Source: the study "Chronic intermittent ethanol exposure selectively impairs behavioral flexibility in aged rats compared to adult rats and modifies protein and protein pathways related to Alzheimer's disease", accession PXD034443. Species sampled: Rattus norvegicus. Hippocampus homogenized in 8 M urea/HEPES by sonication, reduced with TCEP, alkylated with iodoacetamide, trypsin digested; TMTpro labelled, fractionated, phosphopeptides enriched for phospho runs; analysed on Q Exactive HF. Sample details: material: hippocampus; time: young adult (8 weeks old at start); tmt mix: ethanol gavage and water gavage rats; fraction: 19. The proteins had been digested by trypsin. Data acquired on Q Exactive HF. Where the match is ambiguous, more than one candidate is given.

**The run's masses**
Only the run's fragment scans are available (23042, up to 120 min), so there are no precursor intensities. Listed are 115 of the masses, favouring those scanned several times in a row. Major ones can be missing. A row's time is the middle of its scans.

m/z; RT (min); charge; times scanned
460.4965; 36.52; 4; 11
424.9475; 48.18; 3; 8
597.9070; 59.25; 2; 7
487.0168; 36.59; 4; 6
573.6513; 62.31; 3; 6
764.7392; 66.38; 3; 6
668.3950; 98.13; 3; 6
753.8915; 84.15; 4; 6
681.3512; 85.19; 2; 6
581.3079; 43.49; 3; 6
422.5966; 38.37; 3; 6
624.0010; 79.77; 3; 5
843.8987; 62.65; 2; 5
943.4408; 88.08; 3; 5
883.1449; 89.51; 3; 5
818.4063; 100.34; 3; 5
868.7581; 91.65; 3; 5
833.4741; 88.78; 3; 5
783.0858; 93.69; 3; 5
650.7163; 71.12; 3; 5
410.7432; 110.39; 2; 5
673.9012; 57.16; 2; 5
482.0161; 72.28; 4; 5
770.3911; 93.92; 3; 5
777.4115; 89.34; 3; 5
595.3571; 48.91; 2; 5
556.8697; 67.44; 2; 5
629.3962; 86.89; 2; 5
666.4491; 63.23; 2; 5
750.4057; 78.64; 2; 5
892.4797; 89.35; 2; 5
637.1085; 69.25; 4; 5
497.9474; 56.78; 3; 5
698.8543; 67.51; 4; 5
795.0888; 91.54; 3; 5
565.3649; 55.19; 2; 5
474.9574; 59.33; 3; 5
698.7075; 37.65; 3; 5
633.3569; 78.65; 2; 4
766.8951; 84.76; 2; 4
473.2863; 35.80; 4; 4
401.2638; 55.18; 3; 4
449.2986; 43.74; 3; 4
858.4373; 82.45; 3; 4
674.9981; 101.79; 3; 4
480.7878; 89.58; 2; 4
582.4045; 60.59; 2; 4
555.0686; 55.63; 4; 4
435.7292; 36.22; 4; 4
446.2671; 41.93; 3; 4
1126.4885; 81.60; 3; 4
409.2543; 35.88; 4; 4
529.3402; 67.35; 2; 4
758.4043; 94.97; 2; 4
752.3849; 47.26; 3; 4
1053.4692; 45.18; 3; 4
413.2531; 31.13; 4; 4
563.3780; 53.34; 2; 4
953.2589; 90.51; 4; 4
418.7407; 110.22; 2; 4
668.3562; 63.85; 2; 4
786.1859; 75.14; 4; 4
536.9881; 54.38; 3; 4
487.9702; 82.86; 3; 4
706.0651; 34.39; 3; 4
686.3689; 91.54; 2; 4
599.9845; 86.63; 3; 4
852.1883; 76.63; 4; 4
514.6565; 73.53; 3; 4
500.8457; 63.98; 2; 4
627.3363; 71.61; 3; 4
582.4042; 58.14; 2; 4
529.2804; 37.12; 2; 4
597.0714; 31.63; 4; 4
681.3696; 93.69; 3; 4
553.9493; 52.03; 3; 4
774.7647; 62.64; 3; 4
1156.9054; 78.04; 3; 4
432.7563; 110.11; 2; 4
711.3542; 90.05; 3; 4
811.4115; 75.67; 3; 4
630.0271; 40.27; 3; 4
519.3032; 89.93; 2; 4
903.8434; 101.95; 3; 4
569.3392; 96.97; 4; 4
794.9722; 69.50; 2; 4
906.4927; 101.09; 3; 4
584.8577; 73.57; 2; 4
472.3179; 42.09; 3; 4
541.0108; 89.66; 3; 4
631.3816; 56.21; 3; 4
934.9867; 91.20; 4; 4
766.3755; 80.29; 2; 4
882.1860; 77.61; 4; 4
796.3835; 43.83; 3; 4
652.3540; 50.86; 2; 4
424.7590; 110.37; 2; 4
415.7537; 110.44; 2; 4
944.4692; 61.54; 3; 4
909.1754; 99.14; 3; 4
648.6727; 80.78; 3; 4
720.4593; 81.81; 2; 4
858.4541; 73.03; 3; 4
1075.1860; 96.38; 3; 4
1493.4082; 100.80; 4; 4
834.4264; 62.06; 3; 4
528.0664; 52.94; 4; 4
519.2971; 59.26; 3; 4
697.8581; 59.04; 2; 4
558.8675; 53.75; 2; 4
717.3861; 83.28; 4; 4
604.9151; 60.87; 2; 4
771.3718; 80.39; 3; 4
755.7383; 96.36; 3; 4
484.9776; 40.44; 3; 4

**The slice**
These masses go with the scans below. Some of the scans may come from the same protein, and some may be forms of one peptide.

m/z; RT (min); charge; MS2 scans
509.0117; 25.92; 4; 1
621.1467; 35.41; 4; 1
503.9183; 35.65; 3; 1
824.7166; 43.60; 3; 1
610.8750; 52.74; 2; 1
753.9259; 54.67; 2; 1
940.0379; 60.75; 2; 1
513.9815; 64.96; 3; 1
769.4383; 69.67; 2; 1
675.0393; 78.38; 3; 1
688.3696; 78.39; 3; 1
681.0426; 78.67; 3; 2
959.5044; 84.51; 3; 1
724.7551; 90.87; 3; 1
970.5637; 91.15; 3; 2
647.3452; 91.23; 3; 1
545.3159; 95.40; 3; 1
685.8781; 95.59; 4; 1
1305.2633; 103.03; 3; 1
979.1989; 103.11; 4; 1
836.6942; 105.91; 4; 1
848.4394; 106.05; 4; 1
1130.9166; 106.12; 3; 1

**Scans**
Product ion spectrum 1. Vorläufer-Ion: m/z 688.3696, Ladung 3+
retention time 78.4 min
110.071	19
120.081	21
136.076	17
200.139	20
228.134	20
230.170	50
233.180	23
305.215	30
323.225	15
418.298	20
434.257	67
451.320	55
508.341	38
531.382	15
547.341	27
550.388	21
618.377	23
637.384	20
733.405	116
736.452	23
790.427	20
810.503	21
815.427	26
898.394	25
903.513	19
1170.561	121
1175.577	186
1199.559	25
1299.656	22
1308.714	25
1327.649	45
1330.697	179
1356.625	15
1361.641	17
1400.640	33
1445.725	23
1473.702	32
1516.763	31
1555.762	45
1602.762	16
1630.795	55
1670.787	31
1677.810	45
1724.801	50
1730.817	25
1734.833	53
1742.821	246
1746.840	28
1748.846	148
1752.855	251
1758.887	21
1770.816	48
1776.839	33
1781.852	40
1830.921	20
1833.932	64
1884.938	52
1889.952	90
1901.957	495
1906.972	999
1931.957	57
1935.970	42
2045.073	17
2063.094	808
Marked peaks:
y1 451.32
y2 508.34
y3 637.38
y4 736.45
y9 1330.70
y10 1445.73
y11 1516.76
y12^2 815.43
b1 434.26
b2 547.34
b3 618.38
b4 733.41
b5 790.43
b6 903.51
b9 1327.65
b11 1555.76
a9 1299.66
parent 2063.09
intact tag 305.22
Sequence: [TMTpro]-EIADGLC[Carbamidomethyl]LEVEGK[TMTpro] with a sodium ion in place of a proton (+21.982 Da); the site is not settled
Probability: 0.40
Other contenders: -
From: Translationally-controlled tumor protein (Tpt1, P63029), if the peptide is right

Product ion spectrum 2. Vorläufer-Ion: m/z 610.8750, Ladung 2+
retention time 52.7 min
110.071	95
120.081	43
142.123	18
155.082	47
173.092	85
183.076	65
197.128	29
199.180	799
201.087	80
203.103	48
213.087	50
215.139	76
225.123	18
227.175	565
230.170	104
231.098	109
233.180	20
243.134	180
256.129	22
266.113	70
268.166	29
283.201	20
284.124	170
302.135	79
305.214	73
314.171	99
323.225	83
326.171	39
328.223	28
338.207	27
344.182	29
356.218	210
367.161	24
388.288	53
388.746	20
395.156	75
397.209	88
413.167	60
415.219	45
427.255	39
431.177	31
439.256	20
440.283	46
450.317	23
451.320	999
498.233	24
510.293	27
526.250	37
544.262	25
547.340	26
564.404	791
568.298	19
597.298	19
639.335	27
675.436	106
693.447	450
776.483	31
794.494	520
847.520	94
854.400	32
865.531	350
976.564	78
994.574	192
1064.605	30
Marked peaks:
y1 451.32
y2 564.40
y3 693.45
y4 794.49
y5 865.53
b2 243.13
b3 356.22
b4 427.26
y3-H2O 675.44
y4-H2O 776.48
y4-H2O^2 388.75
y5-H2O 847.52
b2-H2O 225.12
b3-H2O 338.21
b5-H2O 510.29
b6-H2O 639.34
a2 215.14
a3 328.22
internal-AT-H2O 155.08
internal-AT 173.09
internal-LL-CO 199.18
internal-TE-CO 203.10
internal-TE-H2O 213.09
internal-LL 227.18
internal-TE 231.10
internal-ATE-H2O 284.12
internal-ATE 302.14
internal-TEL-H2O 326.17
internal-TEL 344.18
internal-LATE 415.22
intact tag 305.21
Sequence: [Acetyl]-SLLATELK[TMTpro]
Probability: 0.99
Other contenders: -
From: RCG34257 (rCG_34257, A6HKK3)

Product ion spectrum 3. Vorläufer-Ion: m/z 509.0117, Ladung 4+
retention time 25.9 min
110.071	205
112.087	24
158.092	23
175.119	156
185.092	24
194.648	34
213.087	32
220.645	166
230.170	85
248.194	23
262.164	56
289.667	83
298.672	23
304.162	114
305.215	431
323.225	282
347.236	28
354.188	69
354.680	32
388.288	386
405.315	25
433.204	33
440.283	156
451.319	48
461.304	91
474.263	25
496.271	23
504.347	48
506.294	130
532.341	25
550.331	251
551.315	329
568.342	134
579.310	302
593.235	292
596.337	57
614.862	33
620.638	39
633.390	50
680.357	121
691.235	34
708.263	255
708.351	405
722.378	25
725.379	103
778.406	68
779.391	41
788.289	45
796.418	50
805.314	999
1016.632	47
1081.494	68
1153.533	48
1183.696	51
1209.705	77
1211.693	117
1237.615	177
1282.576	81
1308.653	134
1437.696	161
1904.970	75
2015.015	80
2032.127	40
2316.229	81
Marked peaks:
y1 175.12
y2 304.16
y3 433.20
y4 593.24
y5 708.26
y6 805.31
y7 1237.62
y8 1308.65
y9 1437.70
b2 596.34
b3 725.38
b4 796.42
b5^2 614.86
y1-NH3 158.09
y5-NH3 691.24
y6-NH3 788.29
b2-NH3 579.31
b3-NH3 708.35
b4-H2O 778.41
b4-NH3 779.39
b5-NH3 1211.69
a2 568.34
internal-PD-CO 185.09
internal-PD 213.09
internal-AK[TMTpro] 504.35
internal-EAK[TMTpro] 633.39
imm. R-NH3 112.09
intact tag 305.22
Sequence: [TMTpro]-QYEAK[TMTpro]PDC[Carbamidomethyl]EER
Probability: 0.99
Other contenders: -
From: Ras-specific guanine nucleotide-releasing factor 1 (Rasgrf1, P28818)

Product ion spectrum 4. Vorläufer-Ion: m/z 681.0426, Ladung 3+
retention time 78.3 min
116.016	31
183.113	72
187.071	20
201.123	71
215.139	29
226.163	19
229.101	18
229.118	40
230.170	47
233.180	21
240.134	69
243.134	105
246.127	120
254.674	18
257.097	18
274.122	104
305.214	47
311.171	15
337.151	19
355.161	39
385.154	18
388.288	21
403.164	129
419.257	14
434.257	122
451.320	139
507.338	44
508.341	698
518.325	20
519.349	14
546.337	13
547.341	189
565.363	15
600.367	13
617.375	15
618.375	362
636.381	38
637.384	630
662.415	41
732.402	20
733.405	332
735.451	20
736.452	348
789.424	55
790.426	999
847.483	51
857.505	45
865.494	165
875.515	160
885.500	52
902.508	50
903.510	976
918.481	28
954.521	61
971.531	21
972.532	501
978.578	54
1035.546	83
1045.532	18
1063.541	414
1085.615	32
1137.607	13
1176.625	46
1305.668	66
Marked peaks:
y1 451.32
y1^2 226.16
y2 508.34
y2^2 254.67
y3 637.38
y4 736.45
y5 865.49
y6 978.58
b1 434.26
b2 547.34
b3 618.38
b4 733.41
b5 790.43
b6 903.51
b7 1063.54
b8 1176.63
b9 1305.67
y5-H2O 847.48
b3-H2O 600.37
b6-H2O 885.50
b7-H2O 1045.53
a2 519.35
a6 875.52
a7 1035.55
internal-AD 187.07
internal-EV-CO 201.12
internal-LE-CO 215.14
internal-EV 229.12
internal-LE 243.13
internal-LC[Carbamidomethyl]-CO 246.13
internal-LC[Carbamidomethyl] 274.12
internal-C[Carbamidomethyl]LE-H2O 385.15
internal-C[Carbamidomethyl]LE 403.16
intact tag 305.21
Sequence: [TMTpro]-EIADGLC[Carbamidomethyl]LEVEGK[TMTpro]
Probability: 0.99
Other contenders: -
From: Translationally-controlled tumor protein (Tpt1, P63029)

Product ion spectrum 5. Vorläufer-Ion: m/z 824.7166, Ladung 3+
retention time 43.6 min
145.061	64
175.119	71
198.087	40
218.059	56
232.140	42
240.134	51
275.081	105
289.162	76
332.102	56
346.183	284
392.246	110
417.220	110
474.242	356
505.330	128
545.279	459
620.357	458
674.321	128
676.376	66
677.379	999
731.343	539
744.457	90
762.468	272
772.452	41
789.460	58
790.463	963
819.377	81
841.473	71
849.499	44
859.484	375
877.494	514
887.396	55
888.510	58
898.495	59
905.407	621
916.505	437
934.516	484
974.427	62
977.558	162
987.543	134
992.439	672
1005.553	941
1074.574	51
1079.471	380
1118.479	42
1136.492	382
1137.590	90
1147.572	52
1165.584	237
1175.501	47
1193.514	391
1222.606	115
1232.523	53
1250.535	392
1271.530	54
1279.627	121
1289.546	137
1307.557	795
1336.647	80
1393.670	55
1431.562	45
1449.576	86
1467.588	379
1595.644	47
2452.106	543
Marked peaks:
y1 175.12
y2 232.14
y3 289.16
y4 346.18
y5 417.22
y6 474.24
y7 545.28
y8 674.32
y9 731.34
y11 905.41
y12 992.44
y13 1079.47
y14 1136.49
y15 1193.51
y16 1250.54
y17 1307.56
y18 1467.59
y20 1595.64
b1 392.25
b2 505.33
b3 620.36
b4 677.38
b5 790.46
b6 877.49
b7 934.52
b8 1005.55
b9 1165.58
b10 1222.61
b11 1279.63
b12 1336.65
b13 1393.67
y11-H2O 887.40
y12-H2O 974.43
y14-H2O 1118.48
y15-H2O 1175.50
y16-H2O 1232.52
y17-H2O 1289.55
y18-H2O 1449.58
b5-H2O 772.45
b6-H2O 859.48
b7-H2O 916.51
b8-H2O 987.54
b9-H2O 1147.57
a5 762.47
a6 849.50
a8 977.56
a9 1137.59
internal-SG 145.06
internal-C[Carbamidomethyl]G 218.06
internal-C[Carbamidomethyl]GG 275.08
internal-C[Carbamidomethyl]GGG 332.10
Sequence: [TMTpro]-SLDGLSGAC[Carbamidomethyl]GGGGSSSSGEAGAGGGR
Probability: 0.99
Other contenders: -
From: BLOC-1-related complex subunit 6 (Borcs6, Q66H43)

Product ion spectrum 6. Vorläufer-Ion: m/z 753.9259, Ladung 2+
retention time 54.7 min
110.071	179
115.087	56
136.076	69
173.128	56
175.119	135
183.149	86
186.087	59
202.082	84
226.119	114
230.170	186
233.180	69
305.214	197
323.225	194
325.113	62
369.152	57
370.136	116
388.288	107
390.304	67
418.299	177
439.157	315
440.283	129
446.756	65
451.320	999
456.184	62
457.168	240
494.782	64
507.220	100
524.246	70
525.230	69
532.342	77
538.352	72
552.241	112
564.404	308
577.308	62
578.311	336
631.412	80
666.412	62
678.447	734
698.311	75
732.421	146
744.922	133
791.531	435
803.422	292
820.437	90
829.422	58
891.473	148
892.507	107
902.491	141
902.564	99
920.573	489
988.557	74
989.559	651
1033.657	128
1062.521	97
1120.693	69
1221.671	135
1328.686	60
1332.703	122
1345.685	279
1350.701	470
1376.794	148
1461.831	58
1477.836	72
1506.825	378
Marked peaks:
y1 451.32
y2 564.40
y3 678.45
y4 791.53
y5 920.57
y6 1033.66
y7 1120.69
b2 186.09
y5-H2O 902.56
b4-H2O 369.15
b4-NH3 370.14
b5-H2O 456.18
b5-NH3 457.17
b7-H2O 698.31
parent-H2O^2 744.92
intact tag 305.21
Sequence: QGSNSIEINIK[TMTpro]
Probability: 0.99
Other contenders: -
From: LIM and calponin homology domains 1 (Limch1, A0A8I5XVC5)

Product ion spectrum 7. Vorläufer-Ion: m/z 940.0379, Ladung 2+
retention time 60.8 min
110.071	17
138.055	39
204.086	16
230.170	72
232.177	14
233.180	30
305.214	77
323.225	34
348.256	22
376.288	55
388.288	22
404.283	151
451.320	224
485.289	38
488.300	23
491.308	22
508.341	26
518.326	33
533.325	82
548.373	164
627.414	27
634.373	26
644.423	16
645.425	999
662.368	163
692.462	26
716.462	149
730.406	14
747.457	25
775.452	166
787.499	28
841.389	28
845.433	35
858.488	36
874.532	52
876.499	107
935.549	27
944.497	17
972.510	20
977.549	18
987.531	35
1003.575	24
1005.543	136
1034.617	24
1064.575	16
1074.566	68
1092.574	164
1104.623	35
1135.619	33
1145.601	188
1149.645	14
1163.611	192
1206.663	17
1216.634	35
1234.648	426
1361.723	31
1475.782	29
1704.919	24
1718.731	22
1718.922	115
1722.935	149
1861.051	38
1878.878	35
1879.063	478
Marked peaks:
y1 451.32
y2 548.37
y3 645.43
y4 716.46
y5 787.50
y6 874.53
y7 1003.58
y8 1104.62
y11 1475.78
b1 404.28
b2 533.33
b3 662.37
b4 775.45
b5 876.50
b6 1005.54
b7 1092.57
b8 1163.61
b9 1234.65
y3-H2O 627.41
b5-H2O 858.49
b6-H2O 987.53
b7-H2O 1074.57
b8-H2O 1145.60
b9-H2O 1216.63
a1 376.29
a3 634.37
a4 747.46
a6 977.55
a7 1064.58
a8 1135.62
parent 1879.06
intact tag 305.21
Sequence: [TMTpro]-VEELTESAAPPK[TMTpro]
Probability: 0.99
Other contenders: -
From: Uncharacterized protein RGD1308601_predicted (Ark2n, A6KMV4)

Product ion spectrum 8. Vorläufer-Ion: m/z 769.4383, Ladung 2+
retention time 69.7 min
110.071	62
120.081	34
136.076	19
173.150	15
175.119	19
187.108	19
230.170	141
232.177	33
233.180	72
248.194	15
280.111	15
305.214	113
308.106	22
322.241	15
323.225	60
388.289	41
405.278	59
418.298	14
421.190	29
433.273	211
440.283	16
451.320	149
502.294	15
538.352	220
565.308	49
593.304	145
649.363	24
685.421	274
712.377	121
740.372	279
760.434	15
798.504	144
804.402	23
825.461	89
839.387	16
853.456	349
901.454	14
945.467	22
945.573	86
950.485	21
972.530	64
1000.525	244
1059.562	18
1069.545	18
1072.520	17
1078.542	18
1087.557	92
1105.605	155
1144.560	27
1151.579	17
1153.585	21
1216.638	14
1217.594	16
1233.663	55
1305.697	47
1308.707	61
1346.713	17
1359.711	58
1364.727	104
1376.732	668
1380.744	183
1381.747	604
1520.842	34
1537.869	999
Marked peaks:
y1 451.32
y2 538.35
y3 685.42
y4 798.50
y5 945.57
y6 1105.61
b1 433.27
b2 593.30
b3 740.37
b4 853.46
b5 1000.53
b6 1087.56
b6-H2O 1069.55
a1 405.28
a2 565.31
a3 712.38
a4 825.46
a5 972.53
a6 1059.56
parent-H2O^2 760.43
parent 1537.87
internal-C[Carbamidomethyl]FL 421.19
imm. F 120.08
intact tag 305.21
Sequence: [TMTpro]-QC[Carbamidomethyl]FLFSK[TMTpro]
Probability: 0.99
Other contenders: -
From: Ras-specific guanine nucleotide-releasing factor 1 (Rasgrf1, P28818)

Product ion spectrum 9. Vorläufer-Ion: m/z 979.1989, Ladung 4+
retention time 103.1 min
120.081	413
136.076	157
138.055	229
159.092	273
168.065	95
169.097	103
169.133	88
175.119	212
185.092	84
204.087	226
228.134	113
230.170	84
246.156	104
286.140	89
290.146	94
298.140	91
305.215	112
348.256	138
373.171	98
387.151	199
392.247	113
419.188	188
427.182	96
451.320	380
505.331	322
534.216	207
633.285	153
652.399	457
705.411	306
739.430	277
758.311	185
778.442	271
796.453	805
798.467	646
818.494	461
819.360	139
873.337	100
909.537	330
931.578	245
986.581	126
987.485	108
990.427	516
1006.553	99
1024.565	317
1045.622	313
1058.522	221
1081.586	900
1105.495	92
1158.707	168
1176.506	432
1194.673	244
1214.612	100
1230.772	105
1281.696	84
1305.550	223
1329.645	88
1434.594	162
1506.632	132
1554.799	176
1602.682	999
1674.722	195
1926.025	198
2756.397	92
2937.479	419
Marked peaks:
y1 175.12
y2 290.15
y3 419.19
y4 534.22
y5 633.29
y6 819.36
y8 990.43
y9 1176.51
y10 1305.55
y11 1434.59
y13 1602.68
b1 392.25
b2 505.33
b3 652.40
b4 739.43
b5 796.45
b6 909.54
b7 1024.57
b8 1081.59
b9 1194.67
b10 1281.70
b13 1554.80
b5-H2O 778.44
b7-H2O 1006.55
internal-AP 169.10
internal-PS 185.09
internal-GID 286.14
internal-PAE 298.14
internal-SGID 373.17
internal-DPSS 387.15
internal-PAEE 427.18
imm. F 120.08
imm. W 159.09
intact tag 305.22
Sequence: [TMTpro]-SIFSGIDGLSSADPSSDWNAPAEEWGNWVDEDR
Probability: 0.99
Other contenders: -
From: Metadherin (Mtdh, A0A8I6AJK9)

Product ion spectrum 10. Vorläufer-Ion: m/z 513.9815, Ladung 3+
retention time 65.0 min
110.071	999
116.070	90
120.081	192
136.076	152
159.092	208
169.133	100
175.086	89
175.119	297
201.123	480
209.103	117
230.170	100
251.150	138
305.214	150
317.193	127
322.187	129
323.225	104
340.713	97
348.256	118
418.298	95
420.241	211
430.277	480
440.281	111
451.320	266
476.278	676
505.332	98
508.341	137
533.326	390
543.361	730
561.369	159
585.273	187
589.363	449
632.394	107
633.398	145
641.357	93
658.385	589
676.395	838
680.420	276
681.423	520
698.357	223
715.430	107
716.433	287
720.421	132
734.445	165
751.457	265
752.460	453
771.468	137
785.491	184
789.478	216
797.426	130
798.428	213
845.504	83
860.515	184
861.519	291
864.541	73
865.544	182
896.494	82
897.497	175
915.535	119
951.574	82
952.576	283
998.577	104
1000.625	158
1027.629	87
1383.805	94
Marked peaks:
y1 175.12
y3 317.19
y4 430.28
y5 543.36
y6 680.42
y6^2 340.71
y7 751.46
y8 864.54
y9 951.57
b2 476.28
b3 589.36
b4 676.40
b5 789.48
b6 860.52
b4-H2O 658.39
b5-H2O 771.47
a3 561.37
internal-IS 201.12
internal-AH 209.10
internal-HL 251.15
internal-IAH 322.19
imm. H 110.07
intact tag 305.21
Sequence: [TMTpro]-GNISIAHLLAAR
Probability: 0.99
Other contenders: -
From: Protein FAM98A (Fam98a, Q5FWT1)

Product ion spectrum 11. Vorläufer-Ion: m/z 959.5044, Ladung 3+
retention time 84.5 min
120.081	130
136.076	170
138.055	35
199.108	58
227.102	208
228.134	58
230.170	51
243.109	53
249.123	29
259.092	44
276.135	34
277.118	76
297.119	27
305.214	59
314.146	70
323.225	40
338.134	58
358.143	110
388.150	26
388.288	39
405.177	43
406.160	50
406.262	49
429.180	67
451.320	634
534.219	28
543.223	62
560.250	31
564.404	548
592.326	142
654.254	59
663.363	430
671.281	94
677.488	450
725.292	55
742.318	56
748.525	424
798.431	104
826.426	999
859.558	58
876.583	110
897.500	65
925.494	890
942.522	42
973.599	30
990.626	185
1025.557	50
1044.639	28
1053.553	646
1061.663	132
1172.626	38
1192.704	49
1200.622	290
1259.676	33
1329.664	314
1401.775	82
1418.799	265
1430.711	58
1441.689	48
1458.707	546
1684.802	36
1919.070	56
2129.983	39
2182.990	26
Marked peaks:
y1 451.32
y2 564.40
y3 677.49
y4 748.53
y5 876.58
y6 990.63
y7 1061.66
y8 1192.70
y10 1418.80
b1 406.26
b3 592.33
b4 663.36
b5 826.43
b6 925.49
b7 1053.55
b8 1200.62
b9 1329.66
b10 1458.71
b12 1684.80
y5-NH3 859.56
y6-NH3 973.60
y7-NH3 1044.64
y10-NH3 1401.78
b10-NH3 1441.69
b17-NH3 2182.99
a5 798.43
a6 897.50
a7 1025.56
a8 1172.63
a10 1430.71
internal-EP-CO 199.11
internal-EP 227.10
internal-VQ 228.13
internal-NQ 243.11
internal-FE-CO 249.12
internal-EE 259.09
internal-QF 276.14
internal-FE 277.12
internal-ANQ 314.15
internal-PEM 358.14
internal-FEE-H2O 388.15
internal-QFE 405.18
internal-FEE 406.16
internal-PEMA 429.18
internal-QFEE 534.22
internal-PEMAN 543.22
internal-PEMANQ 671.28
imm. F 120.08
imm. Y 136.08
intact tag 305.21
Sequence: [TMTpro]-TGEAYVQFEEPEMANQALLK[TMTpro]
Probability: 0.99
Other contenders: -
From: G-rich sequence factor 1 (Grsf1, A0A8I6G4I5)

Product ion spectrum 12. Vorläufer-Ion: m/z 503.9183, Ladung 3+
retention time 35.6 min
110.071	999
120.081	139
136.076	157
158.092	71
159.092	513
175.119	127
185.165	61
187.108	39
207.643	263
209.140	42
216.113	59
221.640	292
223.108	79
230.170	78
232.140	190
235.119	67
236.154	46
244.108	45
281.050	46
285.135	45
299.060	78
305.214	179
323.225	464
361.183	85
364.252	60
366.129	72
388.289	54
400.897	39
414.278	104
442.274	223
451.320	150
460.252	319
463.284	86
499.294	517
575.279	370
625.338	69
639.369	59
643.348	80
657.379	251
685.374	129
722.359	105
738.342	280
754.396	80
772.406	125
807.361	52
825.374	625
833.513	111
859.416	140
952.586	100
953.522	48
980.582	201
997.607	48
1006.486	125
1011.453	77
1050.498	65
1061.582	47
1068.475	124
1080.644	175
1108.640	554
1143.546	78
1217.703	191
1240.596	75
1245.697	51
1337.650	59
Marked peaks:
y1 175.12
y2 232.14
y3 361.18
y4 460.25
y5 575.28
y6 738.34
y7 825.37
y8 1011.45
y9 1068.48
b1 442.27
b1^2 221.64
b2 499.29
b3 685.37
b4 772.41
b6 1050.50
y1-NH3 158.09
y7-H2O 807.36
b4-H2O 754.40
a1 414.28
a3 657.38
internal-GW-CO 216.11
internal-GW 244.11
internal-SYD 366.13
imm. H 110.07
imm. Y 136.08
imm. W 159.09
intact tag 305.21
Sequence: [TMTpro]-HGWSYDVEGR
Probability: 0.99
Other contenders: -
From: NADH dehydrogenase [ubiquinone] iron-sulfur protein 4, mitochondrial (Ndufs4, Q5XIF3)
Looks chimeric with: [TMTpro]-VLSAPPHFHFGQTNR, 4+, precursor 503.78. Ions: y6 722.36, y7 859.42, y8 1006.49, y9 1143.55, y10 1240.60, y11 1337.65

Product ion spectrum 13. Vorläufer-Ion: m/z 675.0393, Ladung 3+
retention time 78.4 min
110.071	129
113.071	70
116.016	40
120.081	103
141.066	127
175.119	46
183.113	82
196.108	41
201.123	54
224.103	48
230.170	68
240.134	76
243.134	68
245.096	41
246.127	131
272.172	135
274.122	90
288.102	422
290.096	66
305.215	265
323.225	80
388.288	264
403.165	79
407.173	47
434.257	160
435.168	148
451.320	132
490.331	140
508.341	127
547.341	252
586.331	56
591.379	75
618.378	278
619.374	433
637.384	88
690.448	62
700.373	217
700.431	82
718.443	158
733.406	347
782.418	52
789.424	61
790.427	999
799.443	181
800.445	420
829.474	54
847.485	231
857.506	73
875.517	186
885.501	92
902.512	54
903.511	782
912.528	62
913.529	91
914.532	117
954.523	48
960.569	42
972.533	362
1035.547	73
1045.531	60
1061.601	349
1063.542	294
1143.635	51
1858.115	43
Against scan 4, this peptide measures about 18.01 Da lighter. The peaks in common include scan 4's b2, b3, b4, b5, b6, b7, y1 and y2. Moved by the same mass: scan 4's y3 to 619.37, y4 to 718.44, y5 to 847.49, y6 to 960.57.
Marked peaks:
y1 451.32
y2 508.34
y3 619.37
y4 718.44
y5 847.49
y6 960.57
b1 434.26
b2 547.34
b3 618.38
b4 733.41
b5 790.43
b6 903.51
b7 1063.54
y2-H2O 490.33
y4-H2O 700.43
y5-H2O 829.47
b6-H2O 885.50
b7-H2O 1045.53
a6 875.52
a7 1035.55
internal-LE 243.13
internal-LC[Carbamidomethyl]-CO 246.13
internal-LC[Carbamidomethyl] 274.12
internal-C[Carbamidomethyl]LE 403.17
intact tag 305.22
Sequence: [TMTpro]-EIADGLC[Carbamidomethyl]LEVE[Dehydrated]GK[TMTpro]
Probability: 0.85
Other contenders: -
From: Translationally-controlled tumor protein (Tpt1, P63029)

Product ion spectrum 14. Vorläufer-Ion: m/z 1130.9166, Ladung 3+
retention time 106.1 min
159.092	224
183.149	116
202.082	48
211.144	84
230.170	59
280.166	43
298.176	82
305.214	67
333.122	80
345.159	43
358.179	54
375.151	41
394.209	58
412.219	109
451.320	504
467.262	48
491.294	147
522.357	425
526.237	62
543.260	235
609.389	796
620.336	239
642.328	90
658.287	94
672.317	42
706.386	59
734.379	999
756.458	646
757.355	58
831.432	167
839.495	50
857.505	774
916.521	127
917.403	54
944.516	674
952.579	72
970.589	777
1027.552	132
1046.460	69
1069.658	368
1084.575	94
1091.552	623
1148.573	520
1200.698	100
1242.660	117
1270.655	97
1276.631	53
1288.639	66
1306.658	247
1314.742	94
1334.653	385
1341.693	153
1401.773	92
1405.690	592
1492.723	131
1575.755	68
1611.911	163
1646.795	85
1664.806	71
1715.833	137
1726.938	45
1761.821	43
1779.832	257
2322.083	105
Marked peaks:
y1 451.32
y2 522.36
y3 609.39
y4 756.46
y5 857.51
y6 970.59
y7 1069.66
y8 1200.70
y9 1314.74
y10 1401.77
y12 1611.91
y13 1726.94
b1 491.29
b2 620.34
b3 734.38
b4 831.43
b5 944.52
b6 1091.55
b7 1148.57
b8 1334.65
b9 1405.69
b10 1492.72
b12 1664.81
b13 1779.83
b18 2322.08
y5-H2O 839.50
y6-H2O 952.58
b6-CH4SO 1027.55
b7-CH4SO 1084.58
b8-CH4SO 1270.66
b9-CH4SO 1341.69
b11-H2O 1575.76
b12-H2O 1646.80
b13-CH4SO 1715.83
b13-H2O 1761.82
a3 706.39
a5 916.52
a8 1306.66
internal-PL-CO 183.15
internal-SN 202.08
internal-PL 211.14
internal-PLS-H2O 280.17
internal-PLS 298.18
internal-SNM 333.12
internal-WAS 345.16
internal-PLM[Oxidation] 358.18
internal-STAD 375.15
internal-PLSN 412.22
internal-PLSNM 543.26
internal-PLSNMV 642.33
internal-PLM[Oxidation]GWA 672.32
imm. W 159.09
intact tag 305.21
Sequence: [TMTpro]-WENPLM[Oxidation]GWASTADPLSNMVLTFSAK[TMTpro]
Probability: 0.99
Other contenders: -
From: NADH dehydrogenase [ubiquinone] iron-sulfur protein 4, mitochondrial (Ndufs4, Q5XIF3)

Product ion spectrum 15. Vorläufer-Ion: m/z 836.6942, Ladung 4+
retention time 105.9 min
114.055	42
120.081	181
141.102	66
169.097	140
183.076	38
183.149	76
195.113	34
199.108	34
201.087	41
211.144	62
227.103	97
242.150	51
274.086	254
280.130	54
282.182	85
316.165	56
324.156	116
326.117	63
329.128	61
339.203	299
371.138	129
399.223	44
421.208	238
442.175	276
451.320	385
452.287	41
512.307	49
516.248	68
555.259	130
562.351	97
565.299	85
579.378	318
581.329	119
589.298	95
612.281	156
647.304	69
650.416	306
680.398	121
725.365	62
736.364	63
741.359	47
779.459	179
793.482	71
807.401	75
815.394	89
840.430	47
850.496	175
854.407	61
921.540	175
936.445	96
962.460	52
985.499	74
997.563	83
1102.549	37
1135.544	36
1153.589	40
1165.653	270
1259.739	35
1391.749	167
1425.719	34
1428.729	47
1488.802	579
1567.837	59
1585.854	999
Marked peaks:
y1 451.32
y2 579.38
y3 650.42
y4 779.46
y5 850.50
y6 997.56
y8 1165.65
y10 1391.75
y11 1488.80
y12 1585.85
b1 114.06
b2 274.09
b3 371.14
b4 442.18
b5 555.26
b6 612.28
b7 725.37
b8 854.41
y2-NH3 562.35
y12-H2O 1567.84
internal-PA-CO 141.10
internal-PA 169.10
internal-AE-H2O 183.08
internal-PL-CO 183.15
internal-PP 195.11
internal-PE-CO 199.11
internal-AE 201.09
internal-PL 211.14
internal-PE 227.10
internal-LQ 242.15
internal-PAL 282.18
internal-PAF 316.17
internal-PEP 324.16
internal-C[Carbamidomethyl]PA 329.13
internal-LQP 339.20
internal-GLEV 399.22
internal-PEPP 421.21
internal-LQPL 452.29
internal-PAFAE 516.25
internal-PLQPE 565.30
internal-PALGLE 581.33
internal-PPPEPA 589.30
internal-PEPPPE 647.30
imm. F 120.08
Sequence: [Acetyl]-AC[Carbamidomethyl]PALGLEVLQPLQPEPPPEPAFAEAQK[TMTpro]
Probability: 0.99
Other contenders: -
From: LIM and calponin homology domains 1 (Limch1, A0A8I5XVC5)

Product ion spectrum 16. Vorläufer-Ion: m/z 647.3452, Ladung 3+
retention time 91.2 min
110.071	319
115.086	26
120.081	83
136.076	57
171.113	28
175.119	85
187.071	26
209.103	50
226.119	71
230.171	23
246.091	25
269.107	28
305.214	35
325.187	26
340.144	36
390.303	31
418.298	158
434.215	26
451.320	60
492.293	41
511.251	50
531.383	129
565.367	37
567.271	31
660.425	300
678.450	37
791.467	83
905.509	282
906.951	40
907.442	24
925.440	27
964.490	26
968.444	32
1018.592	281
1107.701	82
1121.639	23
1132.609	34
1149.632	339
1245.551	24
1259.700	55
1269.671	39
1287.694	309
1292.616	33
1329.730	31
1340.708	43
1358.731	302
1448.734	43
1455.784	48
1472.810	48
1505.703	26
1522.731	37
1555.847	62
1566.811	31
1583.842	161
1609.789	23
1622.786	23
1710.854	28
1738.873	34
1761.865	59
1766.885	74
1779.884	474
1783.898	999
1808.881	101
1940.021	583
Marked peaks:
y1 175.12
y4 492.29
y13 1522.73
b1 418.30
b2 565.37
b3 678.45
b10 1448.73
y9-NH3 968.44
y11-NH3 1245.55
y13-NH3 1505.70
a1 390.30
parent 1940.02
imm. F 120.08
imm. Y 136.08
intact tag 305.21
Sequence: [TMTpro]-LFIYNPTSGEFLGR plus a sodium ion in place of a proton (+21.982 Da), site not determined
Probability: 0.40
Other contenders: -
From: Sodium/potassium-transporting ATPase subunit beta-3 (Atp1b3, Q63377), if the peptide is right

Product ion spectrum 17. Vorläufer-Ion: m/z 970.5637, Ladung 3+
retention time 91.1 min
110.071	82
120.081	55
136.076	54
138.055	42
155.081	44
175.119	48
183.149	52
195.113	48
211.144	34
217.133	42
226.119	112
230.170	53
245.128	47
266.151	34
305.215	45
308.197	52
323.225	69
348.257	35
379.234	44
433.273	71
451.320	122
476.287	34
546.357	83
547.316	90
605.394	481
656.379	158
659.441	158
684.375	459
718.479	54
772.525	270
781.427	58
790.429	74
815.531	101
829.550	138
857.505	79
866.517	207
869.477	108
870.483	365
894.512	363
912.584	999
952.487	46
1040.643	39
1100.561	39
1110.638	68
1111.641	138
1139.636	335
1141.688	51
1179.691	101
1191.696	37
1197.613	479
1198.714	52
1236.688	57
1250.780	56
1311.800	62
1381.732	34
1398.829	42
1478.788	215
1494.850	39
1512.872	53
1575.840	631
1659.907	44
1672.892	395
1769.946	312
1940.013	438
Marked peaks:
y1 451.32
y3 605.39
y4 718.48
y5 815.53
y6 912.58
y10 1250.78
b1 433.27
b2 546.36
b3 659.44
b4 772.53
b5 829.55
b7 1040.64
b8 1141.69
b9 1198.71
b10 1311.80
b11 1398.83
b13 1512.87
b14 1659.91
b13-H2O 1494.85
internal-PGA 226.12
internal-LPP 308.20
internal-ALPP 379.23
intact tag 305.22
Sequence: [TMTpro]-QILLGPNTGLSGGM[Oxidation]PGALPPLPGK[TMTpro]
Probability: 0.99
Other contenders: -
From: Mitochondrial import receptor subunit TOM22 homolog (Tomm22, Q75Q41)
Looks chimeric with: [TMTpro]-QNHPLPFPPPPALPFYPASVYPR, 3+, precursor 969.53. Ions: y1 175.12, b2 547.32, b3 684.38, b4 781.43, b5 894.51, y8 952.49

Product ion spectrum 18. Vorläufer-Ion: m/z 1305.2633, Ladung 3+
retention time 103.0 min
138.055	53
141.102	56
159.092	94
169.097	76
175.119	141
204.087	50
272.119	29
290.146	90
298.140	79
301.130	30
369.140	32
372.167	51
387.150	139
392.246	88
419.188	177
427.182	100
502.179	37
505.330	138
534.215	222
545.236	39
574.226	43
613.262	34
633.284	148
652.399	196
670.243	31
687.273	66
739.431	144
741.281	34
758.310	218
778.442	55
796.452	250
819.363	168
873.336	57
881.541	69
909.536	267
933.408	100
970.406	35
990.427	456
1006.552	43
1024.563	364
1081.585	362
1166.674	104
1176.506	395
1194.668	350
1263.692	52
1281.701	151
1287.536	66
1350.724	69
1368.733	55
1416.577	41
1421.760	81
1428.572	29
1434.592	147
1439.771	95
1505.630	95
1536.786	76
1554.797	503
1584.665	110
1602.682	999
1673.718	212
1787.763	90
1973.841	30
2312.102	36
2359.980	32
The same neutral mass as scan 9, at another charge and at about the same time. Shared peaks include scan 9's y3, y4, y5, y6, y8, y9, y11 and y13.
Marked peaks:
y1 175.12
y2 290.15
y3 419.19
y4 534.22
y5 633.28
y6 819.36
y7 933.41
y8 990.43
y9 1176.51
y11 1434.59
y12 1505.63
y13 1602.68
y14 1673.72
y15 1787.76
y16 1973.84
y20 2359.98
b1 392.25
b2 505.33
b3 652.40
b4 739.43
b5 796.45
b6 909.54
b7 1024.56
b8 1081.59
b9 1194.67
b10 1281.70
b11 1368.73
b12 1439.77
b13 1554.80
b20 2312.10
y10-H2O 1287.54
y11-H2O 1416.58
y13-H2O 1584.67
b5-H2O 778.44
b7-H2O 1006.55
b10-H2O 1263.69
b11-H2O 1350.72
b12-H2O 1421.76
b13-H2O 1536.79
a6 881.54
a9 1166.67
internal-AP-CO 141.10
internal-AP 169.10
internal-PAE 298.14
internal-WN 301.13
internal-WNA 372.17
internal-DPSS 387.15
internal-PAEE 427.18
internal-PAEEW 613.26
internal-PSSDWN 687.27
imm. W 159.09
Sequence: [TMTpro]-SIFSGIDGLSSADPSSDWNAPAEEWGNWVDEDR
Probability: 0.99
Other contenders: -
From: Metadherin (Mtdh, A0A8I6AJK9)

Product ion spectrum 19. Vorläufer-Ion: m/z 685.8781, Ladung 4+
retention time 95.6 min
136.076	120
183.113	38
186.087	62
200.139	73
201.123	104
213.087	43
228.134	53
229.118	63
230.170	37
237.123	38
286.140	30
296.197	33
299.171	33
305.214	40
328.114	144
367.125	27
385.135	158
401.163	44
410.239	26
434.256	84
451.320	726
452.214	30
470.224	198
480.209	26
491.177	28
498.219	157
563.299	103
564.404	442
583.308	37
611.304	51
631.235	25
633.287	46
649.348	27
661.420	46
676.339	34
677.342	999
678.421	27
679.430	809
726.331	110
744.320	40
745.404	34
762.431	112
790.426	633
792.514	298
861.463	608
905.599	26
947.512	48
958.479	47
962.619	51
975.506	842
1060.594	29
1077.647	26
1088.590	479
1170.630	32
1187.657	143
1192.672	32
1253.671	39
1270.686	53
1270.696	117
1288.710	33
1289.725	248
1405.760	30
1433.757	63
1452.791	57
Marked peaks:
y1 451.32
y2 564.40
y3 679.43
y4 792.51
y5 905.60
y6 962.62
y7 1077.65
y8 1192.67
y9 1289.73
y10 1452.79
b1 434.26
b2 563.30
b3 677.34
b4 790.43
b5 861.46
b6 975.51
b7 1088.59
b8 1187.66
b9 1288.71
y3-H2O 661.42
b6-NH3 958.48
b8-NH3 1170.63
b9-H2O 1270.70
b10-H2O 1433.76
a3 649.35
a4 762.43
a6 947.51
a7 1060.59
internal-VT-H2O 183.11
internal-AN 186.09
internal-NI-CO 200.14
internal-VT 201.12
internal-PD 213.09
internal-NI 228.13
internal-ID 229.12
internal-DGL 286.14
internal-NIA 299.17
internal-PDD 328.11
internal-PDDG 385.14
internal-YPDD 491.18
internal-PDDGL 498.22
internal-PDDGLI 611.30
imm. Y 136.08
intact tag 305.21
Sequence: [TMTpro]-EENIANIVTYPDDGLIDLK[TMTpro]
Probability: 0.99
Other contenders: -
From: Sodium/potassium-transporting ATPase subunit beta-3 (Atp1b3, Q63377)

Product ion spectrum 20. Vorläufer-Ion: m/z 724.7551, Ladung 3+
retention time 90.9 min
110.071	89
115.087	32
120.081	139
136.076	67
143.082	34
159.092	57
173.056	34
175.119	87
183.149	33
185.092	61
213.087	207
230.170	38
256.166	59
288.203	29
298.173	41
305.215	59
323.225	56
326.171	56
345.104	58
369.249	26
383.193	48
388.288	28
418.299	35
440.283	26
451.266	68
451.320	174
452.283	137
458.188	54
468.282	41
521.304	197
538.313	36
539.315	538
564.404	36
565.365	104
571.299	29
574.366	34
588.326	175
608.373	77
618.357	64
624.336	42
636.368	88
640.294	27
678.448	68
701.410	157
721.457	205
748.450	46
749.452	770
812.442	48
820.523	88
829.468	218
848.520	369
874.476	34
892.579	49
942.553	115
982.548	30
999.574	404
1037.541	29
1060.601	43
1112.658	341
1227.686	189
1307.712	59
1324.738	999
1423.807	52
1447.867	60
Marked peaks:
y1 175.12
y2 288.20
y3 451.27
y4 588.33
y5 701.41
y6 829.47
y7 942.55
y8 999.57
y9 1112.66
y10 1227.69
y11 1324.74
y12 1423.81
b1 452.28
b2 539.32
b3 636.37
b4 749.45
b5 848.52
b7 1060.60
y4-NH3 571.30
y6-NH3 812.44
y8-NH3 982.55
y11-NH3 1307.71
b2-H2O 521.30
b3-H2O 618.36
a3 608.37
a4 721.46
a5 820.52
internal-SP 185.09
internal-PD 213.09
internal-PDL 326.17
internal-PDLG 383.19
internal-PDLGLQ 624.34
imm. H 110.07
imm. F 120.08
imm. Y 136.08
intact tag 305.22
Sequence: [TMTpro]-FSPIVPDLGLQIHYLR
Probability: 0.99
Other contenders: -
From: E3 ubiquitin-protein ligase RNF123 (Rnf123, D3ZXK7)

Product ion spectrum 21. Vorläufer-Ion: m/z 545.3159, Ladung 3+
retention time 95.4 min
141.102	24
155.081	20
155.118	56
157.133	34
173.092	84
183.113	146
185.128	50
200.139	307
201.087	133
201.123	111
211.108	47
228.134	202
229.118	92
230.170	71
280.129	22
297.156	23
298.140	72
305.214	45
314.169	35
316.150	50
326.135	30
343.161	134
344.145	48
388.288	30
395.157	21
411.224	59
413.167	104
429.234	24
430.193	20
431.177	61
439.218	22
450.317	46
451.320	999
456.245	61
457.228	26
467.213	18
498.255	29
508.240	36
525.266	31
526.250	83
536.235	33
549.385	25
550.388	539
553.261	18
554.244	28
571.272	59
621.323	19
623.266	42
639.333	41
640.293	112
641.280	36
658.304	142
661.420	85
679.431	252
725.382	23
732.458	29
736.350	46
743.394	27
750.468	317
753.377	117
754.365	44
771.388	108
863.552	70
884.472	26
Marked peaks:
y1 451.32
y2 550.39
y3 679.43
y4 750.47
y5 863.55
b2 228.13
b3 343.16
b4 456.25
b5 571.27
b6 658.30
b7 771.39
b8 884.47
y3-H2O 661.42
y4-H2O 732.46
b2-NH3 211.11
b3-NH3 326.14
b4-NH3 439.22
b5-H2O 553.26
b5-NH3 554.24
b6-H2O 640.29
b6-NH3 641.28
b7-H2O 753.38
b7-NH3 754.37
a2 200.14
a7 743.39
internal-IA-CO 157.13
internal-AE-CO 173.09
internal-SI-H2O 183.11
internal-IA 185.13
internal-AE 201.09
internal-SI 201.12
internal-LD 229.12
internal-LDS-H2O 298.14
internal-IAE 314.17
internal-LDS 316.15
internal-DLD 344.15
internal-LDSI 429.23
internal-DLDS 431.18
internal-LDLD 457.23
intact tag 305.21
Sequence: NLDLDSIIAEVK[TMTpro]
Probability: 0.99
Other contenders: -
From: Keratin, type II cytoskeletal 6B (KRT6B, P04259, Homo sapiens) (or a close relative), a common contaminant

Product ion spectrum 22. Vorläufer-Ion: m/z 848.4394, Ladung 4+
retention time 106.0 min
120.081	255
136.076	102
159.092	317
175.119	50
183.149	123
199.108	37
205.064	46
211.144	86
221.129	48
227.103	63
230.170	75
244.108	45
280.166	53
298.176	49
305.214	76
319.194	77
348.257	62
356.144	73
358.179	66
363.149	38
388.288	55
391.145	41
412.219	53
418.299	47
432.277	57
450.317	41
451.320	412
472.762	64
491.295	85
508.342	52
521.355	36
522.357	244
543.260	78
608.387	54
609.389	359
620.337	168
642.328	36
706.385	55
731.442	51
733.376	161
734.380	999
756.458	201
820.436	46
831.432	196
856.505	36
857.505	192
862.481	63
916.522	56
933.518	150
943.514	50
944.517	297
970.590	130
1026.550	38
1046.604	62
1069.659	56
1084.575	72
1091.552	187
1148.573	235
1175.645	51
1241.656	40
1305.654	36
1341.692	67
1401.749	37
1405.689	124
The same neutral mass as scan 14, at another charge and at about the same time. Shared peaks include that scan's b9, y1, y2, y3, y4, y5, y6 and y7.
Marked peaks:
y1 451.32
y2 522.36
y3 609.39
y4 756.46
y5 857.51
y6 970.59
y7 1069.66
b1 491.30
b2 620.34
b3 734.38
b4 831.43
b5 944.52
b6 1091.55
b7 1148.57
b9 1405.69
b7-CH4SO 1084.58
b9-CH4SO 1341.69
a3 706.39
a5 916.52
internal-PL-CO 183.15
internal-M[Oxidation]G 205.06
internal-PL 211.14
internal-GW 244.11
internal-PLS-H2O 280.17
internal-PLS 298.18
internal-PLM[Oxidation] 358.18
internal-M[Oxidation]GW 391.15
internal-PLSN 412.22
internal-PLSNM 543.26
internal-PLSNMV 642.33
imm. F 120.08
imm. W 159.09
intact tag 305.21
Sequence: [TMTpro]-WENPLM[Oxidation]GWASTADPLSNMVLTFSAK[TMTpro]
Probability: 0.99
Other contenders: -
From: NADH dehydrogenase [ubiquinone] iron-sulfur protein 4, mitochondrial (Ndufs4, Q5XIF3)

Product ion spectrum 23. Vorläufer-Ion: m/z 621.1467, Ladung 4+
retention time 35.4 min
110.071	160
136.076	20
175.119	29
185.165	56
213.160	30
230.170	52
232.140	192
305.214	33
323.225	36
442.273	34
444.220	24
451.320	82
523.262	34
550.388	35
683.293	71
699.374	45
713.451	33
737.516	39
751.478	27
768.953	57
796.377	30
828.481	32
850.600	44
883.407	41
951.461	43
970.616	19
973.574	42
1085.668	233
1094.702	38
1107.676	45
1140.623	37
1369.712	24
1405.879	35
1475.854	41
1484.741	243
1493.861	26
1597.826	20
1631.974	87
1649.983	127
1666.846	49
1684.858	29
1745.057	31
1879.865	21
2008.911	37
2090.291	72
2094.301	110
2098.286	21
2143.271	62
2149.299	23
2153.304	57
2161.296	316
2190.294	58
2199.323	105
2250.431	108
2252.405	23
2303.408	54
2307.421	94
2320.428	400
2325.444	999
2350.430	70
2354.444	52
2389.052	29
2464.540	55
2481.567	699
Marked peaks:
y1 175.12
y2 232.14
y4 444.22
y6 973.57
y7 1405.88
y9 1631.97
y10 1745.06
b1 737.52
b2 850.60
b9 2250.43
parent 2481.57
intact tag 305.21
Sequence: [TMTpro]-K[TMTpro]LPEK[TMTpro]PK[TMTpro]PN[Deamidated]GR
Probability: 0.85
Other contenders: -
From: Metadherin (Mtdh, A0A8I6AJK9)

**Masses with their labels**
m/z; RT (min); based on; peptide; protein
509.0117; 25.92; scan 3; [TMTpro]-QYEAK[TMTpro]PDC[Carbamidomethyl]EER; Rasgrf1
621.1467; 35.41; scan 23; [TMTpro]-K[TMTpro]LPEK[TMTpro]PK[TMTpro]PN[Deamidated]GR; Mtdh
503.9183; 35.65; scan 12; [TMTpro]-HGWSYDVEGR; Ndufs4
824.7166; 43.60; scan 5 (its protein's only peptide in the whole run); [TMTpro]-SLDGLSGAC[Carbamidomethyl]GGGGSSSSGEAGAGGGR; Borcs6 (rests on one peptide)
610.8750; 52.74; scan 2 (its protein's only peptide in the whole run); [Acetyl]-SLLATELK[TMTpro]; RCG34257 (A6HKK3) (rests on one peptide)
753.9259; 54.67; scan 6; QGSNSIEINIK[TMTpro]; Limch1
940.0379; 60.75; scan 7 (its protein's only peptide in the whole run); [TMTpro]-VEELTESAAPPK[TMTpro]; Ark2n (rests on one peptide)
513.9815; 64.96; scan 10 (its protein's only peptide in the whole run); [TMTpro]-GNISIAHLLAAR; Fam98a (rests on one peptide)
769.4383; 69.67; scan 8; [TMTpro]-QC[Carbamidomethyl]FLFSK[TMTpro]; Rasgrf1
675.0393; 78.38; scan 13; [TMTpro]-EIADGLC[Carbamidomethyl]LEVE[Dehydrated]GK[TMTpro]; Tpt1
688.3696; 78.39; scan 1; [TMTpro]-EIADGLC[Carbamidomethyl]LEVEGK[TMTpro] and a sodium ion in place of a proton (+21.982 Da), position not fixed by the fragments (only a guess); Tpt1, if the peptide is right
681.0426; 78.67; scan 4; [TMTpro]-EIADGLC[Carbamidomethyl]LEVEGK[TMTpro]; Tpt1
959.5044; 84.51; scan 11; [TMTpro]-TGEAYVQFEEPEMANQALLK[TMTpro]; Grsf1
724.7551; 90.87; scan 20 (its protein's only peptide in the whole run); [TMTpro]-FSPIVPDLGLQIHYLR; Rnf123 (rests on one peptide)
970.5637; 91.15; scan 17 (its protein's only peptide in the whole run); [TMTpro]-QILLGPNTGLSGGM[Oxidation]PGALPPLPGK[TMTpro]; Tomm22 (rests on one peptide)
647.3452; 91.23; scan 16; [TMTpro]-LFIYNPTSGEFLGR and a sodium ion in place of a proton (+21.982 Da), position not fixed by the fragments (only a guess); Atp1b3, if the peptide is right
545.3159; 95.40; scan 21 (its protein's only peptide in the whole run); NLDLDSIIAEVK[TMTpro]; KRT6B of Homo sapiens (or a close relative), a contaminant (rests on one peptide)
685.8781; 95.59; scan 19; [TMTpro]-EENIANIVTYPDDGLIDLK[TMTpro]; Atp1b3
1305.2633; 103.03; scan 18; [TMTpro]-SIFSGIDGLSSADPSSDWNAPAEEWGNWVDEDR; Mtdh
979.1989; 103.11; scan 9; [TMTpro]-SIFSGIDGLSSADPSSDWNAPAEEWGNWVDEDR; Mtdh
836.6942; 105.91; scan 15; [Acetyl]-AC[Carbamidomethyl]PALGLEVLQPLQPEPPPEPAFAEAQK[TMTpro]; Limch1
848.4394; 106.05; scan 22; [TMTpro]-WENPLM[Oxidation]GWASTADPLSNMVLTFSAK[TMTpro]; Ndufs4
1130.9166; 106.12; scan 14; [TMTpro]-WENPLM[Oxidation]GWASTADPLSNMVLTFSAK[TMTpro]; Ndufs4

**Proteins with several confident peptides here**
- Scans 3 and 8: 2 peptides of Ras-specific guanine nucleotide-releasing factor 1 (Rasgrf1, P28818). These scans cover residues 362-372 and 491-497 of its 1244 residues.
- Scans 6 and 15: 2 peptides of LIM and calponin homology domains 1 (Limch1, A0A8I5XVC5). These scans cover residues 2-29 and 1059-1069 of its 1561 residues.
- Scans 9, 18 and 23: 2 peptides of Metadherin (Mtdh, A0A8I6AJK9). These scans cover residues 247-257 and 470-502 of its 675 residues.
- Scans 12, 14 and 22: 2 peptides of NADH dehydrogenase [ubiquinone] iron-sulfur protein 4, mitochondrial (Ndufs4, Q5XIF3). These scans cover residues 107-131 and 141-150 of its 175 residues.